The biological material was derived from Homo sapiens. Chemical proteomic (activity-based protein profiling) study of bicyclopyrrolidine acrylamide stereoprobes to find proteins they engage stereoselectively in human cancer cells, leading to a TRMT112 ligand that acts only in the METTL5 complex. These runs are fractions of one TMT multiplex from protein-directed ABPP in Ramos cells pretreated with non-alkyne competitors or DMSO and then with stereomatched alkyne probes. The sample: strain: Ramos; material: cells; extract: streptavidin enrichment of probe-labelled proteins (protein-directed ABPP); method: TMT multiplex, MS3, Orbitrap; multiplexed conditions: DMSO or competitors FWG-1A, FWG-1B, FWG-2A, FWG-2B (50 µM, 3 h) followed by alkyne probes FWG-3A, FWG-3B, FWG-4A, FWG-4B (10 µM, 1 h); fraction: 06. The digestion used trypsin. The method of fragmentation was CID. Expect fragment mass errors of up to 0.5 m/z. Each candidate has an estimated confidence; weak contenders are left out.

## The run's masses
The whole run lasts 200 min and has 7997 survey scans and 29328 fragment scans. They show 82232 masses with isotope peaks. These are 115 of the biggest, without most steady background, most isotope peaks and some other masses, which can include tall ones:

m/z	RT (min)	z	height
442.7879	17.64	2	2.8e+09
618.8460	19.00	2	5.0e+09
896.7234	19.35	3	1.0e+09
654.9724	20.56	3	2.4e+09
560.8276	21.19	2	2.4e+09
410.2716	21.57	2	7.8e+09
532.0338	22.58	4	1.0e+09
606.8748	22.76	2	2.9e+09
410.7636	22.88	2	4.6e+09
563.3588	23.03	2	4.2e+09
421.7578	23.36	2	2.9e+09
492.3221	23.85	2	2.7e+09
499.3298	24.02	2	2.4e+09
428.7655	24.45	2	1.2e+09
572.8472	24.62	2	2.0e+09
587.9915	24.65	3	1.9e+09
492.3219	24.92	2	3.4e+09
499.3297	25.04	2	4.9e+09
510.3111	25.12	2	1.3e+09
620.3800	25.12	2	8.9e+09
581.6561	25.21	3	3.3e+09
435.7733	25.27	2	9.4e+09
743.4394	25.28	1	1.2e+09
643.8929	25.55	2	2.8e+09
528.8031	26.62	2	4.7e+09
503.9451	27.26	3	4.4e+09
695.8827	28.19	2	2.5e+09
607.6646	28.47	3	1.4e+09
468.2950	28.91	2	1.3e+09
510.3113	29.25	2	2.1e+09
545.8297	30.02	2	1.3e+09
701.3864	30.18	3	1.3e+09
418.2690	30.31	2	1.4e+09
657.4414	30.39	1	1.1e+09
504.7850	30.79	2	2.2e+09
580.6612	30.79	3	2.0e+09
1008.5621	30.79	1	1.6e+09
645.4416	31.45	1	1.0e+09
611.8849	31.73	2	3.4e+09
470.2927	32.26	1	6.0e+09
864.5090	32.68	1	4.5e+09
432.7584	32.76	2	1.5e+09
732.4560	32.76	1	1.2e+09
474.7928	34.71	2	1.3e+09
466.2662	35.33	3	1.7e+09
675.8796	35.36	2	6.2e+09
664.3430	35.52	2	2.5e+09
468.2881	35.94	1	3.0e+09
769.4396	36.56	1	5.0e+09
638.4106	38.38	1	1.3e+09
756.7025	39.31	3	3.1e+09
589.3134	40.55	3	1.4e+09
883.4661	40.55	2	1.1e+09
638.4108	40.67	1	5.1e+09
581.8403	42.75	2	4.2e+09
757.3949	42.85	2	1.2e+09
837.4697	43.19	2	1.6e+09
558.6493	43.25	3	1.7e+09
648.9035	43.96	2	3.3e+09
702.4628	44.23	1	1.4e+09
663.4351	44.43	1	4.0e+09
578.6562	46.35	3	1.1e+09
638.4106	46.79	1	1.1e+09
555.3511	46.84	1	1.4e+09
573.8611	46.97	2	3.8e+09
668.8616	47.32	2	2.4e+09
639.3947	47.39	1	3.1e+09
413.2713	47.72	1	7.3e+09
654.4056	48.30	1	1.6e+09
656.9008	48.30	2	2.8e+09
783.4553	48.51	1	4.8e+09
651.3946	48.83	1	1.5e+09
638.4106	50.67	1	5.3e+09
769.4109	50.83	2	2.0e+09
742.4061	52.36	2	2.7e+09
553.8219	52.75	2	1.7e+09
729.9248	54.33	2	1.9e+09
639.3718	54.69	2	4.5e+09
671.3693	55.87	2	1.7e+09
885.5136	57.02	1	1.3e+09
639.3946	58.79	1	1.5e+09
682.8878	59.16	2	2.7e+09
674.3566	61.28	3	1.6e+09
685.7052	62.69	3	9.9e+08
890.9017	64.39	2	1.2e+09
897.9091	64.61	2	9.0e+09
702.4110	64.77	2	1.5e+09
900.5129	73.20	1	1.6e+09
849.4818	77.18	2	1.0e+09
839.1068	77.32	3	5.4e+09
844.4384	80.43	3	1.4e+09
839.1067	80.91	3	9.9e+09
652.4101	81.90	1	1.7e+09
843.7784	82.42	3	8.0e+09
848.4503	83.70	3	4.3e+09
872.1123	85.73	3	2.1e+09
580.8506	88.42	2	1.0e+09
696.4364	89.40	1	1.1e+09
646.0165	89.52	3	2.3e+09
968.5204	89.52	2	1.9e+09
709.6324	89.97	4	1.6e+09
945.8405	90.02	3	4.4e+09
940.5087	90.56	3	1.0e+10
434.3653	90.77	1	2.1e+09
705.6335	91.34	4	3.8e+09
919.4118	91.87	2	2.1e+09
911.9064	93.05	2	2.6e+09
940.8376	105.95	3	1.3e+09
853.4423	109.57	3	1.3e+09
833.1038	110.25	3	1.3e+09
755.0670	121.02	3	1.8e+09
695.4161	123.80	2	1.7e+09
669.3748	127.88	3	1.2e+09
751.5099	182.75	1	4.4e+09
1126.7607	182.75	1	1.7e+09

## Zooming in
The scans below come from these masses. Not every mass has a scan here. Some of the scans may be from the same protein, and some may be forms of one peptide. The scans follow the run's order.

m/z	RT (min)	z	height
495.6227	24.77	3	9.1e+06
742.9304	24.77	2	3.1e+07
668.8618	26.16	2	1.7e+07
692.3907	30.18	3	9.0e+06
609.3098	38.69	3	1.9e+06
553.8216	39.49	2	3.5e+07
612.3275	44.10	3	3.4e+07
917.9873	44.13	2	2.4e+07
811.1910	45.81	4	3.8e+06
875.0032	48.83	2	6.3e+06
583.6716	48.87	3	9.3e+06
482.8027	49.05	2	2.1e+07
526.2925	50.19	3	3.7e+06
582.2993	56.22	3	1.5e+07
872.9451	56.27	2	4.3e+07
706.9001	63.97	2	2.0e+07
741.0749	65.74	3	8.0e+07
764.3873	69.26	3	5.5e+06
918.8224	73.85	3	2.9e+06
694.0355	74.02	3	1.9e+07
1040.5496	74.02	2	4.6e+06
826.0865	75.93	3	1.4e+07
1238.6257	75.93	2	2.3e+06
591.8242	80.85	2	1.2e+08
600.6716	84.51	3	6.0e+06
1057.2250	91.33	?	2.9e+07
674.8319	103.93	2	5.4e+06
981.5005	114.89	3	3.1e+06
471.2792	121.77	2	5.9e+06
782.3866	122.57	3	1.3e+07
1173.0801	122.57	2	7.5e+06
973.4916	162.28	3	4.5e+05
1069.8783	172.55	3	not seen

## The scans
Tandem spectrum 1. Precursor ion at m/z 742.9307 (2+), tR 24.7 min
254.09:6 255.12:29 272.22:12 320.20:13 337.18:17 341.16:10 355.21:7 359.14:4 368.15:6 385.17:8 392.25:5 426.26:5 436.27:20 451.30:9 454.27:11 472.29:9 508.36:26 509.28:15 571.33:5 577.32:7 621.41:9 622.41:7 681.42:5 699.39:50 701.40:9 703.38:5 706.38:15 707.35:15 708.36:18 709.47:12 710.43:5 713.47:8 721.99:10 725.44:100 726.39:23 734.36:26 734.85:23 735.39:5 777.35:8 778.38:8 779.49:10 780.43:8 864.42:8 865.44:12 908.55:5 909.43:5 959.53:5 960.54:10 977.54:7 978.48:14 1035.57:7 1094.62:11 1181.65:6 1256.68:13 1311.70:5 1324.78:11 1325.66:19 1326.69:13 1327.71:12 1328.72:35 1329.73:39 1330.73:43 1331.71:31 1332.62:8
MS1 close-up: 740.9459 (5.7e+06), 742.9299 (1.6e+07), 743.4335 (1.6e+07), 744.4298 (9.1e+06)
Top hit: [TMTpro]-SGQEASIGK[TMTpro] 90%
Peak annotations: 392.25 -> b1, 451.30 -> y1, 508.36 -> y2, 577.32 -> b3, 621.41 -> y3, 706.38 -> b4, 708.36 -> y4, 777.35 -> b5, 779.49 -> y5, 864.42 -> b6, 908.55 -> y6, 959.53 -> b7-H2O, 960.54 -> b7-NH3, 977.54 -> b7

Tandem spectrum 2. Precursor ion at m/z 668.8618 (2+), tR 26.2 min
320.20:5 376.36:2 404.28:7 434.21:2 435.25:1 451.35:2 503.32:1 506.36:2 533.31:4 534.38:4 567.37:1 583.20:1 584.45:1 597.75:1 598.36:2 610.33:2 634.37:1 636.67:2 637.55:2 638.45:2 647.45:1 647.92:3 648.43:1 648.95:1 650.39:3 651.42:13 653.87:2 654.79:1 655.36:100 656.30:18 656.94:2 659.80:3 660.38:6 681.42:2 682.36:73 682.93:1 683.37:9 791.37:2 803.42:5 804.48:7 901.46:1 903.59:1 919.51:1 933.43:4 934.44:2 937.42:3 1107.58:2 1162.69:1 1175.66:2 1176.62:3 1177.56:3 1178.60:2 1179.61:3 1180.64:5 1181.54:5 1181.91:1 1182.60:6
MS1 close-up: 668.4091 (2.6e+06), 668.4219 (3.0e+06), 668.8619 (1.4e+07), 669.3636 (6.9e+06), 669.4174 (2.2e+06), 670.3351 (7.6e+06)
Top hit: [TMTpro]-VYDPASPQR 95%
Peak annotations: 376.36 -> a1, 404.28 -> b1, 655.36 -> y6, 656.30 -> y6 isotope, 659.80 -> p-H2O++, 682.36 -> b3, 933.43 -> y8, 934.44 -> y8 isotope, 937.42 -> b6

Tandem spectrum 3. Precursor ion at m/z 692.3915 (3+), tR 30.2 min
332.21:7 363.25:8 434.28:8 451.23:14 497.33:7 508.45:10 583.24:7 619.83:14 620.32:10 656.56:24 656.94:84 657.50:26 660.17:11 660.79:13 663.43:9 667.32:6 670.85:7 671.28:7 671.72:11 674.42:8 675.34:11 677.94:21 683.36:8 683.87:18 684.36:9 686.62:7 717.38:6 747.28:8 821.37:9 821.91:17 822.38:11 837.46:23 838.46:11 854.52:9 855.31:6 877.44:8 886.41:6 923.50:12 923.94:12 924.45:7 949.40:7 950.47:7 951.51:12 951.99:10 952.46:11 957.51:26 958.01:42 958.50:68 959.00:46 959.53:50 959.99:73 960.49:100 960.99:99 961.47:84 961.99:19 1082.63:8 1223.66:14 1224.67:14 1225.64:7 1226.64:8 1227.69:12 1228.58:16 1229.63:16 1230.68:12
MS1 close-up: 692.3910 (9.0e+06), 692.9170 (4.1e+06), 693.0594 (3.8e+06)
Top hit: [TMTpro]-ETGYVVERPSTTK[TMTpro] 60%
Peak annotations: 332.21 -> y6+++, 434.28 -> b1, 451.23 -> y1, 497.33 -> y6++, 619.83 -> b8++, 660.79 -> y9++, 686.62 -> p-H2O+++, 821.91 -> y12++, 837.46 -> y5, 838.46 -> y5 isotope, 854.52 -> b5, 1082.63 -> b7

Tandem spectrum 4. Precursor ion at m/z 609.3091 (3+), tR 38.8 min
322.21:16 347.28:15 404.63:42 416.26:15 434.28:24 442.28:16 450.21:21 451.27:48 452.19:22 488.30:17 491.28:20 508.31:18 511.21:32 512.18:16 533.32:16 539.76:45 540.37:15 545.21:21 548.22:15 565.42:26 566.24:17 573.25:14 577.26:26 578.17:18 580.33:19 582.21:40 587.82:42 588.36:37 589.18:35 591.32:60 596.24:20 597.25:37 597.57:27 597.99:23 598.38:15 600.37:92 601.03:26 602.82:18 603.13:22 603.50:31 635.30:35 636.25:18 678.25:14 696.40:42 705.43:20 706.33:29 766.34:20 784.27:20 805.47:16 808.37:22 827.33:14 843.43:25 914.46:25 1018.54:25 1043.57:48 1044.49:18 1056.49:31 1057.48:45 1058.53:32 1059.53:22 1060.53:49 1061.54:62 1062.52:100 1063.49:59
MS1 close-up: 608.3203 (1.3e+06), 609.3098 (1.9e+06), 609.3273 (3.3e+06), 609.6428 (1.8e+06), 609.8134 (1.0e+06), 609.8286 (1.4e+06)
Top hit: [TMTpro]-HFSTEDGIFQGQR 95%
Peak annotations: 442.28 -> b1, 488.30 -> y4, 511.21 -> b6++, 539.76 -> b7++, 596.24 -> b8++, 603.50 -> p-H2O+++, 635.30 -> y5, 636.25 -> y5 isotope, 805.47 -> y7

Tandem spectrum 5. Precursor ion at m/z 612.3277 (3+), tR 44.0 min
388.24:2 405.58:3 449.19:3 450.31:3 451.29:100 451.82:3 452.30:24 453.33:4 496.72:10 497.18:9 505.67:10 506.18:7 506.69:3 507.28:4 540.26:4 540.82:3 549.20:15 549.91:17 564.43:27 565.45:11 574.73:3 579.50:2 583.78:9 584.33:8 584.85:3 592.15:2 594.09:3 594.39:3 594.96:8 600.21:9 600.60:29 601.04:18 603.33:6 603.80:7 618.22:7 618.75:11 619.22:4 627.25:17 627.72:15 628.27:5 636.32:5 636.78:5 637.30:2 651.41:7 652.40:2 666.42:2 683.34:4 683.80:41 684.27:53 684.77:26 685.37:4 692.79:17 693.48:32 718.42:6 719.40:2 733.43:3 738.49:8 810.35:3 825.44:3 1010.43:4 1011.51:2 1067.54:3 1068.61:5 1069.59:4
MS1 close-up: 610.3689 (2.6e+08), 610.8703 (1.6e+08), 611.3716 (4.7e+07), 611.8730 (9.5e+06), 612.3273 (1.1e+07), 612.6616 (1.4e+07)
Top hit: [TMTpro]-M[Oxidation]DQDSLSSSLK[TMTpro] 99%
Peak annotations: 451.29 -> y1, 496.72 -> b6-H2O++, 505.67 -> b6++, 549.20 -> b7++ or b2-H2O, 564.43 -> y2, 565.45 -> y2 isotope, 583.78 -> b8-H2O++, 627.25 -> b9-H2O++, 651.41 -> y3, 652.40 -> y3 isotope, 692.79 -> b10++ or y10++, 738.49 -> y4, 810.35 -> b4, 825.44 -> y5, 1010.43 -> b6, 1011.51 -> b6 isotope

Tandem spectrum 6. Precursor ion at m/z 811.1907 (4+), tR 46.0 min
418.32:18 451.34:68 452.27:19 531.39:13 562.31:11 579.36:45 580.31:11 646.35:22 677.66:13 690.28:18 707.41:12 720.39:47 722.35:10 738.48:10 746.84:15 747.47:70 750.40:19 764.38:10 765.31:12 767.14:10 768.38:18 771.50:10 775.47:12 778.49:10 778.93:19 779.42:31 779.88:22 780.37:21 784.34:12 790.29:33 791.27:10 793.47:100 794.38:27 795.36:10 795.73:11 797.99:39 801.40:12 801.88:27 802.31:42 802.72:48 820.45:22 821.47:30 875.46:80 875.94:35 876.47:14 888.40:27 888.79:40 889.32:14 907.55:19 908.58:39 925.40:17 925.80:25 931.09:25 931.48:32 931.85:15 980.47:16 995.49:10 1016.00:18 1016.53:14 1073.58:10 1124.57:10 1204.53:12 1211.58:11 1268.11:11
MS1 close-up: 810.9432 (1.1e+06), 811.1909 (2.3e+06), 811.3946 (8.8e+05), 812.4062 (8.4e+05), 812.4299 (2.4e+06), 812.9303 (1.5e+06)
Top hit: [TMTpro]-SQAEPLSGNK[TMTpro]EPLADTSSNQQK[TMTpro] 99%
Peak annotations: 451.34 -> y1, 452.27 -> y1 isotope, 579.36 -> y2, 580.31 -> y2 isotope, 707.41 -> y3, 720.39 -> b4, 746.84 -> y11++, 821.47 -> y4, 875.46 -> b11++, 908.58 -> y5, 980.47 -> b13++, 995.49 -> y6, 1016.00 -> b14++, 1073.58 -> b15++, 1124.57 -> b16++, 1211.58 -> y8, 1268.11 -> b19++

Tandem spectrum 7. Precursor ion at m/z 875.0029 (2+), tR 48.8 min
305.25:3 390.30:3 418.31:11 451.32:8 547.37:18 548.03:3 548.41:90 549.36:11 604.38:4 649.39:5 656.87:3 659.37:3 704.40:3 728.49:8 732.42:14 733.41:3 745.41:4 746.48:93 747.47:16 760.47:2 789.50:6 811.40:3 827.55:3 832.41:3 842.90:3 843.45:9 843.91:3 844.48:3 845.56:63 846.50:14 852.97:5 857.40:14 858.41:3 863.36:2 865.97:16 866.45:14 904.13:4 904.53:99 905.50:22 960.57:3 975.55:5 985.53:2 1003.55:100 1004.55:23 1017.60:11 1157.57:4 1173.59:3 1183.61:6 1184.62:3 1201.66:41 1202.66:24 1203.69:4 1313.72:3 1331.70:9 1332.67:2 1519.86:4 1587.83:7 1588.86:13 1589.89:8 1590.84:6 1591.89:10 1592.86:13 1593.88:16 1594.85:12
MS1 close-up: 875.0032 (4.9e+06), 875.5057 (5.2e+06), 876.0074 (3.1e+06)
Top hit: [TMTpro]-LEGQGDVPTPK[TMTpro] 99%
Peak annotations: 390.30 -> a1, 418.31 -> b1, 451.32 -> y1, 547.37 -> b2, 548.41 -> y2, 549.36 -> y2 isotope, 604.38 -> b3, 649.39 -> y3, 704.40 -> a4, 728.49 -> y4-H2O, 732.42 -> b4, 733.41 -> b4 isotope, 746.48 -> y4, 747.47 -> y4 isotope, 789.50 -> b5, 827.55 -> y5-H2O, 845.56 -> y5, 846.50 -> y5 isotope, 865.97 -> p-H2O++, 904.53 -> b6, 905.50 -> b6 isotope, 960.57 -> y6, 975.55 -> a7, 985.53 -> b7-H2O, 1003.55 -> b7, 1004.55 -> b7 isotope, 1017.60 -> y7, 1173.59 -> a9, 1183.61 -> b9-H2O, 1201.66 -> b9, 1202.66 -> y9, 1203.69 -> y9 isotope, 1313.72 -> y10-H2O, 1331.70 -> y10, 1332.67 -> y10 isotope

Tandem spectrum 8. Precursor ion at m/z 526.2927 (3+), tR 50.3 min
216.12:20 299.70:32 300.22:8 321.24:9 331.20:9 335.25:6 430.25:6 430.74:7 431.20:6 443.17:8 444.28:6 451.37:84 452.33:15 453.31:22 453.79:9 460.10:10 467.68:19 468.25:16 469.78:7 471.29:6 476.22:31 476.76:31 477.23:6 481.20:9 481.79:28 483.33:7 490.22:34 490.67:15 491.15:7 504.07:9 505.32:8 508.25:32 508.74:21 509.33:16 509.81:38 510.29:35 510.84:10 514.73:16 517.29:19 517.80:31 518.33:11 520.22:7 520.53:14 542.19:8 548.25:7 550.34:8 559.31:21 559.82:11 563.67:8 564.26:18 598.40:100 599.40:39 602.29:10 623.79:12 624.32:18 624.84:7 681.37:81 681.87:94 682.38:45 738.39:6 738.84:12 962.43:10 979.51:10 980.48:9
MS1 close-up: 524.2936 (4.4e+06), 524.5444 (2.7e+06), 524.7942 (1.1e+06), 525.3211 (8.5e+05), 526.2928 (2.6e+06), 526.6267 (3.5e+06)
Top hit: TNDEVIHGIFK[TMTpro] 99%
Peak annotations: 216.12 -> b2, 299.70 -> y2++, 331.20 -> b3, 443.17 -> b4-NH3, 451.37 -> y1, 452.33 -> y1 isotope, 453.31 -> y5++, 460.10 -> b4, 490.22 -> b9++, 509.81 -> y6++, 520.53 -> p-H2O+++, 559.82 -> y7++, 564.26 -> b10++, 598.40 -> y2, 599.40 -> y2 isotope, 624.32 -> y8++, 681.87 -> y9++, 738.84 -> y10++, 979.51 -> b9

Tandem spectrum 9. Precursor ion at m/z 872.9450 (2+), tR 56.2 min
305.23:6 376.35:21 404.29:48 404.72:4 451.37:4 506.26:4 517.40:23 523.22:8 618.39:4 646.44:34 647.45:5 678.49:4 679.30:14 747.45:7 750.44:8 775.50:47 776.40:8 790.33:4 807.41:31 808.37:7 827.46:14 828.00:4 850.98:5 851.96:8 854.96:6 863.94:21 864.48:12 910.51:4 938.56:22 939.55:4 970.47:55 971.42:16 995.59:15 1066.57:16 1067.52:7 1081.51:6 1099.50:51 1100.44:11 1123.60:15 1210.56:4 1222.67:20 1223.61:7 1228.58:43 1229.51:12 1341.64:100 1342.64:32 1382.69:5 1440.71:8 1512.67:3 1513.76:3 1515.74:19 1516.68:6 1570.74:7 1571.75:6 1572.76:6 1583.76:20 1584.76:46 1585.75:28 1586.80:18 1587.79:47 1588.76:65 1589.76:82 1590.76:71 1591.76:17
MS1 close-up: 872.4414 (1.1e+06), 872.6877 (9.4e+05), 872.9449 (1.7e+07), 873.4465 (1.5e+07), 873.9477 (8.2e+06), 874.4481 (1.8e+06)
Top hit: [TMTpro]-VLEEYGAGVC[Carbamidomethyl]STR 99%
Peak annotations: 376.35 -> a1, 404.29 -> b1, 506.26 -> y4-NH3, 517.40 -> b2, 523.22 -> y4, 618.39 -> a3, 646.44 -> b3, 647.45 -> b3 isotope, 679.30 -> y6, 747.45 -> a4, 750.44 -> y7, 775.50 -> b4, 776.40 -> b4 isotope, 790.33 -> y8-NH3, 807.41 -> y8, 808.37 -> y8 isotope, 863.94 -> p-H2O++, 910.51 -> a5, 938.56 -> b5, 939.55 -> b5 isotope, 970.47 -> y9, 971.42 -> y9 isotope, 995.59 -> b6, 1066.57 -> b7, 1067.52 -> b7 isotope, 1081.51 -> y10-H2O, 1099.50 -> y10, 1100.44 -> y10 isotope, 1123.60 -> b8, 1210.56 -> y11-H2O, 1222.67 -> b9, 1223.61 -> b9 isotope, 1228.58 -> y11, 1229.51 -> y11 isotope, 1341.64 -> y12, 1342.64 -> y12 isotope, 1382.69 -> b10, 1570.74 -> b12, 1571.75 -> b12 isotope

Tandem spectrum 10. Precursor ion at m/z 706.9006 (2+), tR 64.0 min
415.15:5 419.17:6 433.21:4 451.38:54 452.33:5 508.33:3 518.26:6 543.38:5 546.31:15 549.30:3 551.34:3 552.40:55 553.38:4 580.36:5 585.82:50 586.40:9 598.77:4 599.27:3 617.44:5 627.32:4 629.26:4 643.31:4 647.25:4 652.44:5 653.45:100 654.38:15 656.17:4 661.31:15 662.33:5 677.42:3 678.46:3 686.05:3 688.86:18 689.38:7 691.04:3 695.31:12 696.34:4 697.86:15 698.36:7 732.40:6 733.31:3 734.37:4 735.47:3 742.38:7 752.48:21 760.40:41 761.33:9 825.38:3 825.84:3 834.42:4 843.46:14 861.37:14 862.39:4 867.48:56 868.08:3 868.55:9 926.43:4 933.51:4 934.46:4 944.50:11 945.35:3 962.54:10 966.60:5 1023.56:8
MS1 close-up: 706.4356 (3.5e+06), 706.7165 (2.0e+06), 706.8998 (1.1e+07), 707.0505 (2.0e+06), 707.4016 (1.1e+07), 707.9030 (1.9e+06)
Top hit: IEFGVDVTTK[TMTpro] 99%
Peak annotations: 419.17 -> a4, 451.38 -> y1, 452.33 -> y1 isotope, 518.26 -> a5, 546.31 -> b5, 552.40 -> y2, 553.38 -> y2 isotope, 585.82 -> y8++, 643.31 -> b6-H2O, 653.45 -> y3, 654.38 -> y3 isotope, 661.31 -> b6, 662.33 -> b6 isotope, 697.86 -> p-H2O++, 732.40 -> a7, 742.38 -> b7-H2O, 752.48 -> y4, 760.40 -> b7, 761.33 -> b7 isotope, 843.46 -> b8-H2O, 861.37 -> b8, 862.39 -> b8 isotope, 867.48 -> y5, 934.46 -> a9, 944.50 -> b9-H2O, 945.35 -> b9-H2O isotope, 962.54 -> b9, 966.60 -> y6, 1023.56 -> y7

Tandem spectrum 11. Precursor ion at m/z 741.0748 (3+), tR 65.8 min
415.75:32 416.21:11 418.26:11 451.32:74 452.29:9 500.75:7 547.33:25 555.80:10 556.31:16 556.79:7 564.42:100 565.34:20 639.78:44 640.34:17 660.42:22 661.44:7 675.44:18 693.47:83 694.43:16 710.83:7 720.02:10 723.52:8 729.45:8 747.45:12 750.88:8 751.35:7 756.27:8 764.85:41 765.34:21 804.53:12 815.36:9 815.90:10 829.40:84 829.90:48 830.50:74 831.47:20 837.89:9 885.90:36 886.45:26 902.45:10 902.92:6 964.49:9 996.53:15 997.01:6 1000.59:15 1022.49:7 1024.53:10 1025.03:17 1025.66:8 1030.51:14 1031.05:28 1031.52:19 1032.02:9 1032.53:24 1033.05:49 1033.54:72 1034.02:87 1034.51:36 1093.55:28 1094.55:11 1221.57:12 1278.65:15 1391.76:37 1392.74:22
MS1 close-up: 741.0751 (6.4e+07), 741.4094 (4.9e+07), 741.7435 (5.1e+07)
Top hit: [TMTpro]-LELSGC[Carbamidomethyl]EQGLHEIK[TMTpro] 99%
Peak annotations: 415.75 -> y4++, 418.26 -> b1, 451.32 -> y1, 452.29 -> y1 isotope, 500.75 -> y6++, 547.33 -> b2 or b7++, 555.80 -> y7-H2O++, 564.42 -> y2, 565.34 -> y2 isotope, 639.78 -> b9++, 660.42 -> b3, 661.44 -> b3 isotope, 675.44 -> y3-H2O, 693.47 -> y3, 694.43 -> y3 isotope, 747.45 -> b4, 764.85 -> b11++, 804.53 -> b5, 829.40 -> b12++, 830.50 -> y4, 831.47 -> y4 isotope, 837.89 -> y12++, 885.90 -> b13++, 902.45 -> y13++, 964.49 -> b6, 1000.59 -> y6, 1093.55 -> b7, 1094.55 -> b7 isotope, 1221.57 -> b8, 1278.65 -> b9, 1391.76 -> b10, 1392.74 -> b10 isotope

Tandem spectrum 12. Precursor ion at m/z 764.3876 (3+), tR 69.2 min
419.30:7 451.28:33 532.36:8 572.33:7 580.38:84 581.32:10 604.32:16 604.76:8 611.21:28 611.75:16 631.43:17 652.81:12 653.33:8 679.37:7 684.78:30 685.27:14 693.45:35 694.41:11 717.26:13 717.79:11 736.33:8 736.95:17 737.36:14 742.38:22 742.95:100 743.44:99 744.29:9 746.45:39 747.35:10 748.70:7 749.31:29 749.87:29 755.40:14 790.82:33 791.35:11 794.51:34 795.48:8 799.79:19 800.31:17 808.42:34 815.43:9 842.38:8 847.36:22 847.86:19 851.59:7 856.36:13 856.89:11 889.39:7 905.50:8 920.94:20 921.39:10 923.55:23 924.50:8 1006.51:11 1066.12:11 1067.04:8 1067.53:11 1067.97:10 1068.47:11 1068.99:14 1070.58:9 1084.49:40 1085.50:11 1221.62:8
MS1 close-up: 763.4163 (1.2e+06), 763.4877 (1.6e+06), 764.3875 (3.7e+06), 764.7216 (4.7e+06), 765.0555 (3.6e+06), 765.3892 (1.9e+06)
Top hit: [TMTpro]-TWTDFEHM[Oxidation]ETIEK[TMTpro] 99%
Peak annotations: 451.28 -> y1, 580.38 -> y2, 581.32 -> y2 isotope, 604.32 -> y7++, 611.21 -> b7++, 684.78 -> b8++, 693.45 -> y3, 694.41 -> y3 isotope, 742.38 -> y9++, 749.31 -> b9++, 790.82 -> b10-H2O++ or y10-H2O++, 794.51 -> y4, 795.48 -> y4 isotope, 799.79 -> b10++ or y10++, 808.42 -> b4, 847.36 -> b11-H2O++, 856.36 -> b11++, 905.50 -> y5-H2O, 920.94 -> b12++, 923.55 -> y5, 924.50 -> y5 isotope, 1070.58 -> y6, 1084.49 -> b6, 1085.50 -> b6 isotope, 1221.62 -> b7

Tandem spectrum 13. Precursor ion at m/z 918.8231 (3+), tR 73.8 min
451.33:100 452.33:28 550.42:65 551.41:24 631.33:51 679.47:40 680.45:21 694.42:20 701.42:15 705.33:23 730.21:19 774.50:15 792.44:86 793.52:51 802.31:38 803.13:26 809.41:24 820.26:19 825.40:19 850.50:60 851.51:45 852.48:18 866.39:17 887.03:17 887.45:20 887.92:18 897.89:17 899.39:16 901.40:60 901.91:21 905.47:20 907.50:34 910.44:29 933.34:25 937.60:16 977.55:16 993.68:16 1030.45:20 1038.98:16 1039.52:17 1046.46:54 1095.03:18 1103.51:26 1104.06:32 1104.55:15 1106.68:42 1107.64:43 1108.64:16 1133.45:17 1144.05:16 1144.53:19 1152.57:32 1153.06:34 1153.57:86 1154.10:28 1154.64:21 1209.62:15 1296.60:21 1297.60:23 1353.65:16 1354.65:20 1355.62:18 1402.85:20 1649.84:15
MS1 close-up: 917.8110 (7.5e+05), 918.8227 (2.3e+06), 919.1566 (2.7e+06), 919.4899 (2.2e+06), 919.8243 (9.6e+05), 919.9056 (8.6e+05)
Top hit: [TMTpro]-C[Carbamidomethyl]ASAGVSSGAGSGPVVNAELEVK[TMTpro] 99%
Peak annotations: 451.33 -> y1, 452.33 -> y1 isotope, 550.42 -> y2, 551.41 -> y2 isotope, 679.47 -> y3, 680.45 -> y3 isotope, 694.42 -> b4, 701.42 -> y10++, 730.21 -> y11++, 774.50 -> y4-H2O, 792.44 -> y4, 793.52 -> y4 isotope, 802.31 -> y13++, 850.50 -> b6, 866.39 -> y15++, 937.60 -> b7, 993.68 -> y18-H2O++, 1106.68 -> y7, 1153.06 -> b22++, 1209.62 -> b11, 1296.60 -> b12, 1353.65 -> b13

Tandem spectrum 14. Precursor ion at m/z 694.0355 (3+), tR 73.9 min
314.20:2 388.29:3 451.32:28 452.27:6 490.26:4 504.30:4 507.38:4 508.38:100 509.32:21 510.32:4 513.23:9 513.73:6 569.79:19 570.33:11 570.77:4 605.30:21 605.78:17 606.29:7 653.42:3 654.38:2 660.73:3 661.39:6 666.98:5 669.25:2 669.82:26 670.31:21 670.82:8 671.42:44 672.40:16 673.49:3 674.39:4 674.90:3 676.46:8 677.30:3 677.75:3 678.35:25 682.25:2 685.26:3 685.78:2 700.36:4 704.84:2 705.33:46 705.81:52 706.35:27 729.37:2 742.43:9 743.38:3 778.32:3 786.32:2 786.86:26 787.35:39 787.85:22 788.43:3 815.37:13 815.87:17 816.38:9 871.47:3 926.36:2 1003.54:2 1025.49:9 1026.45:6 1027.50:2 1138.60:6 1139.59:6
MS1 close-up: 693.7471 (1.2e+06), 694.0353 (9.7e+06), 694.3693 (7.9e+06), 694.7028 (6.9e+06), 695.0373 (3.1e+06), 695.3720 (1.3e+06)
Top hit: [TMTpro]-M[Oxidation]M[Oxidation]TPEVLAEAYGK[TMTpro] 99%
Peak annotations: 451.32 -> y1, 508.38 -> y2, 509.32 -> y2 isotope, 513.23 -> b6++, 569.79 -> b7++, 605.30 -> b8++, 653.42 -> y3-H2O, 669.82 -> b9++, 671.42 -> y3, 672.40 -> y3 isotope, 700.36 -> b3, 705.81 -> b10++, 742.43 -> y4, 743.38 -> y4 isotope, 787.35 -> b11++, 815.87 -> b12++, 871.47 -> y5, 926.36 -> b5, 1025.49 -> b6, 1026.45 -> b6 isotope, 1138.60 -> b7

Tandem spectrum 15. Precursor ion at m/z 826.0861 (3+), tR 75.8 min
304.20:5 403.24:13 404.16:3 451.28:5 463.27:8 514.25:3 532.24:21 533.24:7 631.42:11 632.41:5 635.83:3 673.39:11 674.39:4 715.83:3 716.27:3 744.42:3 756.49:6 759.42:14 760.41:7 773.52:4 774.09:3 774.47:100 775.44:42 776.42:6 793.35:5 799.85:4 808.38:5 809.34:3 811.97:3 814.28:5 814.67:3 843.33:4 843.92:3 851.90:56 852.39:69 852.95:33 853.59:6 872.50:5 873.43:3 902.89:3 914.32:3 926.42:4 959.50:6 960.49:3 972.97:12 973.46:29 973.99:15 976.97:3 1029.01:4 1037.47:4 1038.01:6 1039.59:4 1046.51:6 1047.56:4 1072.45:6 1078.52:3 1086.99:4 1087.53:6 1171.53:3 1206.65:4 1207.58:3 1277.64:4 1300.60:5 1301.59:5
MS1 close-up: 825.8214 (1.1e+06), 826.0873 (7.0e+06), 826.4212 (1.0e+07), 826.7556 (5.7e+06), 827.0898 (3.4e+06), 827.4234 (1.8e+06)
Top hit: [TMTpro]-GTPLTPPAC[Carbamidomethyl]AC[Carbamidomethyl]SSLQVEVER 99%
Peak annotations: 304.20 -> y2, 403.24 -> y3, 404.16 -> y3 isotope, 463.27 -> b2, 514.25 -> y4-H2O, 532.24 -> y4, 533.24 -> y4 isotope, 631.42 -> y5, 632.41 -> y5 isotope, 635.83 -> b10++, 673.39 -> b4, 674.39 -> b4 isotope, 715.83 -> b11++, 756.49 -> b5-H2O, 759.42 -> y6, 760.41 -> y6 isotope, 774.47 -> b5, 775.44 -> b5 isotope, 852.39 -> y15++, 872.50 -> y7, 873.43 -> y7 isotope, 959.50 -> y8, 960.49 -> y8 isotope, 973.46 -> b16++, 1037.47 -> b17++, 1039.59 -> b8, 1046.51 -> y9, 1047.56 -> y9 isotope, 1206.65 -> y10, 1207.58 -> y10 isotope, 1277.64 -> y11

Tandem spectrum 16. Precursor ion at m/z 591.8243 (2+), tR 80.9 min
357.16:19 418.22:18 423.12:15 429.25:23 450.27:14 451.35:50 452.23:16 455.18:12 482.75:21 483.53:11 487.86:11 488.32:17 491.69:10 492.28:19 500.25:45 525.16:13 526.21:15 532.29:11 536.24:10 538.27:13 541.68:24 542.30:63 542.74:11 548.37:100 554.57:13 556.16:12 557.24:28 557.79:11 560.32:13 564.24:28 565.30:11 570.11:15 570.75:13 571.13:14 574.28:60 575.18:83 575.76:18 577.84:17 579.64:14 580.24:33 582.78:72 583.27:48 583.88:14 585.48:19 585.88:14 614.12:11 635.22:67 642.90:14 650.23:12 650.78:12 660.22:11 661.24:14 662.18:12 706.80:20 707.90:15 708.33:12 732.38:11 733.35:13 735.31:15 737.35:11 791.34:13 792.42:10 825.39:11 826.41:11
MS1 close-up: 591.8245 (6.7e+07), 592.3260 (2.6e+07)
Top hit: unassigned

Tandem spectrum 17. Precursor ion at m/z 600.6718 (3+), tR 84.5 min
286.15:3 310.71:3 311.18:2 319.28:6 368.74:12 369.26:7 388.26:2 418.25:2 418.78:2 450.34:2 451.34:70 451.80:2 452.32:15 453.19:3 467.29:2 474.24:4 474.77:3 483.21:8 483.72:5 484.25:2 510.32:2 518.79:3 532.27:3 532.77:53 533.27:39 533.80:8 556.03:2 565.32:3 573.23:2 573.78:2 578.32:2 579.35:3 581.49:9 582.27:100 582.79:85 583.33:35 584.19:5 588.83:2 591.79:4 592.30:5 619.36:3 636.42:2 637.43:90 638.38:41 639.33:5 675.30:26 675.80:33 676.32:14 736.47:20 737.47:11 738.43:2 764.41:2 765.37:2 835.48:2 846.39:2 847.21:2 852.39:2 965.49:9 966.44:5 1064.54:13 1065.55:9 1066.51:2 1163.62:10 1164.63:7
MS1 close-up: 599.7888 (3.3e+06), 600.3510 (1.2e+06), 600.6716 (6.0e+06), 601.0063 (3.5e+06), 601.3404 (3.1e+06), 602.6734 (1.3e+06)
Top hit: [TMTpro]-TEDDSLVVWK[TMTpro] 99%
Peak annotations: 319.28 -> y2++, 368.74 -> y3++, 451.34 -> y1, 483.21 -> b6++, 532.77 -> b7++, 582.27 -> b8++, 619.36 -> y2-H2O, 637.43 -> y2, 638.38 -> y2 isotope, 675.80 -> b9++, 736.47 -> y3, 737.47 -> y3 isotope, 765.37 -> b4, 835.48 -> y4, 852.39 -> b5, 965.49 -> b6, 966.44 -> b6 isotope, 1064.54 -> b7, 1065.55 -> b7 isotope, 1163.62 -> b8, 1164.63 -> b8 isotope

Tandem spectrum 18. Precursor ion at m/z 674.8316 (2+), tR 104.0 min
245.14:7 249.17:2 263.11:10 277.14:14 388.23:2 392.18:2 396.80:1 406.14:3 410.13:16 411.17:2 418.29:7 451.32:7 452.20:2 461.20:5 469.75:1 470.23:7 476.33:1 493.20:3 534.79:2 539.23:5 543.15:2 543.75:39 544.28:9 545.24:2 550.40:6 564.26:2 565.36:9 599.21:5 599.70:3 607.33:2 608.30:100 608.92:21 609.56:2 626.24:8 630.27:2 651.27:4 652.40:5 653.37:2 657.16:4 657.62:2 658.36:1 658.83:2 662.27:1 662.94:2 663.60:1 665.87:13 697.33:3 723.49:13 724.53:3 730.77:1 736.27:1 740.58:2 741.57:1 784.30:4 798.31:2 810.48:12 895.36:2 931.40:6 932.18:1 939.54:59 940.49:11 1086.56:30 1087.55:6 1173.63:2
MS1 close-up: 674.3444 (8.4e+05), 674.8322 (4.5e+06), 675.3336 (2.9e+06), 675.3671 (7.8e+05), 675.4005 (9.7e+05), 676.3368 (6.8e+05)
Top hit: [TMTpro]-LFSASEFED 99%
Peak annotations: 245.14 -> y2-H2O, 263.11 -> y2, 410.13 -> y3, 411.17 -> y3 isotope, 418.29 -> b1, 539.23 -> y4, 565.36 -> b2, 626.24 -> y5, 652.40 -> b3, 653.37 -> b3 isotope, 665.87 -> p-H2O++, 697.33 -> y6, 723.49 -> b4, 724.53 -> b4 isotope, 784.30 -> y7, 810.48 -> b5, 931.40 -> y8, 939.54 -> b6, 940.49 -> b6 isotope, 1086.56 -> b7, 1087.55 -> b7 isotope

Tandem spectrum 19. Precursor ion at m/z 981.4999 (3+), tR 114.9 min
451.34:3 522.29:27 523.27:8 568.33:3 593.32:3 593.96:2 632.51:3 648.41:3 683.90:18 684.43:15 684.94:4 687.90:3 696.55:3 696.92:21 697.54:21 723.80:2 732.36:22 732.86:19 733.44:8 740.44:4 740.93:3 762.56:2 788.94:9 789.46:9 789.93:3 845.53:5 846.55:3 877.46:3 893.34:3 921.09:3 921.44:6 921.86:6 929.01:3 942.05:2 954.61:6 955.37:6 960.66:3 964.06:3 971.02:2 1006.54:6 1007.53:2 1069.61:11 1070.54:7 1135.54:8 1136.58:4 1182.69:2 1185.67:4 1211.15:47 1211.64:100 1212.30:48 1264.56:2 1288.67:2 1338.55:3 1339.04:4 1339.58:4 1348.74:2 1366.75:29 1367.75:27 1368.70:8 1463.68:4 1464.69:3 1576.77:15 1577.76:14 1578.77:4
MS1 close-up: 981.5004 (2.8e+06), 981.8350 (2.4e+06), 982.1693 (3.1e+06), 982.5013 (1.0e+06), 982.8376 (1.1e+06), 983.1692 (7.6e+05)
Top hit: [TMTpro]-TLENDEEQEALPSLDK[TMTpro]PGWY 99%
Peak annotations: 522.29 -> y4, 523.27 -> y4 isotope, 648.41 -> b3, 683.90 -> y9++, 696.92 -> b9++, 732.36 -> b10++, 740.44 -> y10++, 762.56 -> b4, 788.94 -> b11++, 877.46 -> b5, 954.61 -> y5, 1006.54 -> b6, 1007.53 -> b6 isotope, 1069.61 -> y6, 1070.54 -> y6 isotope, 1135.54 -> b7, 1136.58 -> b7 isotope, 1182.69 -> y7, 1211.15 -> b16++, 1212.30 -> y18++, 1348.74 -> y9-H2O, 1366.75 -> y9, 1367.75 -> y9 isotope, 1463.68 -> b10, 1464.69 -> b10 isotope, 1576.77 -> b11, 1577.76 -> b11 isotope

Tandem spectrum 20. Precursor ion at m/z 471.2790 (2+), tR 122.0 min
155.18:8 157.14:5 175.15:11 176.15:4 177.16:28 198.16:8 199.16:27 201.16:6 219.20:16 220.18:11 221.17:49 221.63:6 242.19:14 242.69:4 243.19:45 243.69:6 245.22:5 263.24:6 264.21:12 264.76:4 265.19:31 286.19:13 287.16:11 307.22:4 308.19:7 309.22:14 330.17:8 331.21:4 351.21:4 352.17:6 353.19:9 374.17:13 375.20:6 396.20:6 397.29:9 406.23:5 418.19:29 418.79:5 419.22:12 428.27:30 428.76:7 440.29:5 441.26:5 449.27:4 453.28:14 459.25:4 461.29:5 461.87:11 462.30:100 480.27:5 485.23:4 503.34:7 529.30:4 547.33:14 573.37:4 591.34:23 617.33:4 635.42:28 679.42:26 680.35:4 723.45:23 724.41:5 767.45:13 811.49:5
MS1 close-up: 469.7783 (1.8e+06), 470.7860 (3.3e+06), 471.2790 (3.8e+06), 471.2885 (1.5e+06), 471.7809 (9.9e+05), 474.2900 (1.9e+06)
Top hit: no peptide assigned

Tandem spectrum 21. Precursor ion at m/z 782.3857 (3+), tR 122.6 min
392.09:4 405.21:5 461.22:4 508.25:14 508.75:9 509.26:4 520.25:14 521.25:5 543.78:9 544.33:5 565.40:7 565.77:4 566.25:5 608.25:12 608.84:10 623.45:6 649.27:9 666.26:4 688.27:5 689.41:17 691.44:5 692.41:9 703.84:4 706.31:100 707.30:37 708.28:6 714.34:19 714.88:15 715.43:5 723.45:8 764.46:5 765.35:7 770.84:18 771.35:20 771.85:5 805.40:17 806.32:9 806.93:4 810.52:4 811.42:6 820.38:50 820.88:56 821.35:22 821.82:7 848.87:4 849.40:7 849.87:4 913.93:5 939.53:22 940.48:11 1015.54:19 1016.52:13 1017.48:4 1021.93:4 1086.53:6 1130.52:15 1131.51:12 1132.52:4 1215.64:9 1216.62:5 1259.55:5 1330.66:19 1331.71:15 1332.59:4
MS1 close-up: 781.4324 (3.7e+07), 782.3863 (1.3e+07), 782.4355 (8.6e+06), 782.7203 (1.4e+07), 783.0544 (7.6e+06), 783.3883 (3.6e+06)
Compared with scan 18, the neutral mass is about 996.49 Da heavier. Recurring here: scan 18's b2, b4, b5, b6 and b7. Shifted by that mass: that scan's y2 to 1259.55 (y11 here).
Top hit: [TMTpro]-LFSASEFEDPLVGEDTER 99%
Peak annotations: 405.21 -> y3, 508.25 -> y9++, 520.25 -> y4, 521.25 -> y4 isotope, 543.78 -> b7++, 565.40 -> b2, 565.77 -> y10++, 649.27 -> y5, 688.27 -> y6-H2O, 703.84 -> y12++, 706.31 -> y6, 707.30 -> y6 isotope, 714.34 -> b10++, 723.45 -> b4, 771.35 -> b11++, 805.40 -> y7, 806.32 -> y7 isotope, 810.52 -> b5, 820.88 -> b12++, 848.87 -> b13++, 939.53 -> b6, 940.48 -> b6 isotope, 1015.54 -> y9, 1016.52 -> y9 isotope, 1086.53 -> b7, 1130.52 -> y10, 1131.51 -> y10 isotope, 1215.64 -> b8, 1216.62 -> b8 isotope, 1259.55 -> y11, 1330.66 -> b9, 1331.71 -> b9 isotope

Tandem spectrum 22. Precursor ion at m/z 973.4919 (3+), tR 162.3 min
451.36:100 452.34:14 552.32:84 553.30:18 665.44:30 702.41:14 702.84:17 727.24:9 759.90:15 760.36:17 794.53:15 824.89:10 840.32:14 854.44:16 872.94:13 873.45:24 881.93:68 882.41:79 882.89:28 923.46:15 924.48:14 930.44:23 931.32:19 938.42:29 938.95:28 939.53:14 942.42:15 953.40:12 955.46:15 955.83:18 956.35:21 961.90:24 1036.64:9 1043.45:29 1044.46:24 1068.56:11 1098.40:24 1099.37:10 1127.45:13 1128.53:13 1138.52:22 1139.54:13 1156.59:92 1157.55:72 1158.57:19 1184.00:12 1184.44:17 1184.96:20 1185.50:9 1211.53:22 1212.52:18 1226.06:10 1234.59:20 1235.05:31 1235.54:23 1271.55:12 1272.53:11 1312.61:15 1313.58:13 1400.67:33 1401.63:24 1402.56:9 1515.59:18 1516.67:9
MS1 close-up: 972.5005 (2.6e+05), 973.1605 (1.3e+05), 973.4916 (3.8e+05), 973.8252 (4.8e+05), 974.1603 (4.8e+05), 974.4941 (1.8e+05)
Top hit: FFQSFSDALIDEDPQAALEELTK[TMTpro] 99%
Peak annotations: 451.36 -> y1, 452.34 -> y1 isotope, 552.32 -> y2, 553.30 -> y2 isotope, 665.44 -> y3, 702.41 -> y10++, 759.90 -> y11++, 794.53 -> y4, 882.41 -> y13++, 923.46 -> y5, 930.44 -> b8, 938.42 -> y14++, 942.42 -> b17++, 1036.64 -> y6, 1043.45 -> b9, 1044.46 -> b9 isotope, 1127.45 -> b20++, 1156.59 -> b10, 1157.55 -> b10 isotope, 1184.00 -> b21++, 1235.05 -> b22++, 1271.55 -> b11, 1272.53 -> b11 isotope, 1312.61 -> y21++, 1400.67 -> b12, 1401.63 -> b12 isotope, 1515.59 -> b13, 1516.67 -> b13 isotope

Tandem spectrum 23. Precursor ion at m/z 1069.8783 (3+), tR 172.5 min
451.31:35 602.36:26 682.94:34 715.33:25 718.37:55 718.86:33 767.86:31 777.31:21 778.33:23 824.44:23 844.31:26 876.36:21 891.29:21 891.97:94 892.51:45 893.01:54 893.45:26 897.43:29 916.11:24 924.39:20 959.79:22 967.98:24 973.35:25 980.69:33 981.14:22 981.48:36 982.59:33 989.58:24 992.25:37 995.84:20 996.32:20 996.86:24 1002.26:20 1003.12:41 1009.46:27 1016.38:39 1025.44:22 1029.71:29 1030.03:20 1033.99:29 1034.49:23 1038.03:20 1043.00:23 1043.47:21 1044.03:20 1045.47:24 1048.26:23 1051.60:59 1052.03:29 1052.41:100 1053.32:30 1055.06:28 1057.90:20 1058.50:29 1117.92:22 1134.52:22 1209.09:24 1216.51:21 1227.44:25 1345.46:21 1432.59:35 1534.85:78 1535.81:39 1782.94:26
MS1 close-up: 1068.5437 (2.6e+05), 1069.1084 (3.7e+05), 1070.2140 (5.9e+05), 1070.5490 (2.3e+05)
Top hit: [TMTpro]-SEANAVFDILAVLQSEDQEEIQEAVR 90%
Peak annotations: 602.36 -> y5, 715.33 -> y6, 777.31 -> b5, 824.44 -> b13++, 844.31 -> y7, 876.36 -> b6, 973.35 -> y8, 996.86 -> b16++, 1117.92 -> b18++, 1216.51 -> y10, 1345.46 -> y11, 1432.59 -> y12, 1534.85 -> b12, 1535.81 -> b12 isotope

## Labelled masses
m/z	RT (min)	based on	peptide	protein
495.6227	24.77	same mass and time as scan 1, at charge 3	[TMTpro]-SGQEASIGK[TMTpro]	CWF19L1
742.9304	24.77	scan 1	[TMTpro]-SGQEASIGK[TMTpro]	CWF19L1
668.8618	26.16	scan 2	[TMTpro]-VYDPASPQR	WDR74
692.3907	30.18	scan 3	[TMTpro]-ETGYVVERPSTTK[TMTpro] (uncertain)	BCLAF1 (or a close relative), if the peptide is right
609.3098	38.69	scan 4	[TMTpro]-HFSTEDGIFQGQR	WDR74
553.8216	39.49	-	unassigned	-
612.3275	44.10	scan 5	[TMTpro]-M[Oxidation]DQDSLSSSLK[TMTpro]	FDFT1
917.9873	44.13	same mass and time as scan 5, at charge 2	[TMTpro]-M[Oxidation]DQDSLSSSLK[TMTpro]	FDFT1
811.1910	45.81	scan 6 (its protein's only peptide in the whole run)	[TMTpro]-SQAEPLSGNK[TMTpro]EPLADTSSNQQK[TMTpro]	YLPM1 (rests on one peptide)
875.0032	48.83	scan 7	[TMTpro]-LEGQGDVPTPK[TMTpro]	SUGT1
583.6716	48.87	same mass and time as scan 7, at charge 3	[TMTpro]-LEGQGDVPTPK[TMTpro]	SUGT1
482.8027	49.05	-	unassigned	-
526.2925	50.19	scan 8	TNDEVIHGIFK[TMTpro]	TNPO3
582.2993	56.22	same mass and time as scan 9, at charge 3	[TMTpro]-VLEEYGAGVC[Carbamidomethyl]STR	SPTLC2
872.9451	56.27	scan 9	[TMTpro]-VLEEYGAGVC[Carbamidomethyl]STR	SPTLC2
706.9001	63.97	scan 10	IEFGVDVTTK[TMTpro]	PAICS
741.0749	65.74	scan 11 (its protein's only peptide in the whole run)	[TMTpro]-LELSGC[Carbamidomethyl]EQGLHEIK[TMTpro]	MGMT (rests on one peptide)
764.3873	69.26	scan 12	[TMTpro]-TWTDFEHM[Oxidation]ETIEK[TMTpro]	ZC3HAV1
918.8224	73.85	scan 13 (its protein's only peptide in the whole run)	[TMTpro]-C[Carbamidomethyl]ASAGVSSGAGSGPVVNAELEVK[TMTpro]	SLAIN1 (rests on one peptide)
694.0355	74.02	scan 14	[TMTpro]-M[Oxidation]M[Oxidation]TPEVLAEAYGK[TMTpro]	NT5DC1
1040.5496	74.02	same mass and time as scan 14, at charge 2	[TMTpro]-M[Oxidation]M[Oxidation]TPEVLAEAYGK[TMTpro]	NT5DC1
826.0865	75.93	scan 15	[TMTpro]-GTPLTPPAC[Carbamidomethyl]AC[Carbamidomethyl]SSLQVEVER	NEK9
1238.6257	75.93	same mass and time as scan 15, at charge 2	[TMTpro]-GTPLTPPAC[Carbamidomethyl]AC[Carbamidomethyl]SSLQVEVER	NEK9
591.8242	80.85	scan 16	unassigned	-
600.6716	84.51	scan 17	[TMTpro]-TEDDSLVVWK[TMTpro]	NEK9
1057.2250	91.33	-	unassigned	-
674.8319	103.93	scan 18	[TMTpro]-LFSASEFED	FDFT1
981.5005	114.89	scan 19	[TMTpro]-TLENDEEQEALPSLDK[TMTpro]PGWY	NT5DC1
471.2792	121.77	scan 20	unassigned	-
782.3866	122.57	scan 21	[TMTpro]-LFSASEFEDPLVGEDTER	FDFT1
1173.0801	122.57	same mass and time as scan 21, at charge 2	[TMTpro]-LFSASEFEDPLVGEDTER	FDFT1
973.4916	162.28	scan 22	FFQSFSDALIDEDPQAALEELTK[TMTpro]	SUGT1
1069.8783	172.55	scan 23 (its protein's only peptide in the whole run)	[TMTpro]-SEANAVFDILAVLQSEDQEEIQEAVR	NOC4L (rests on one peptide)

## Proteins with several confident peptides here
- Scans 2 and 4: 2 peptides of WD repeat-containing protein 74 (WDR74, Q6RFH5). These scans cover residues 69-81 and 209-217 of its 385 residues.
- Scans 5, 18 and 21: 3 peptides of Squalene synthase (FDFT1, P37268). These scans cover residues 31-41 and 186-203 of its 417 residues.
- Scans 7 and 22: 2 peptides of Protein SGT1 homolog (SUGT1, Q9Y2Z0). These scans cover residues 14-36 and 257-267 of its 365 residues.
- Scans 14 and 19: 2 peptides of 5'-nucleotidase domain-containing protein 1 (NT5DC1, Q5TFE4). These scans cover residues 93-105 and 266-285 of its 455 residues.
- Scans 15 and 17: 2 peptides of Serine/threonine-protein kinase Nek9 (NEK9, Q8TD19). These scans cover residues 72-81 and 882-901 of its 979 residues.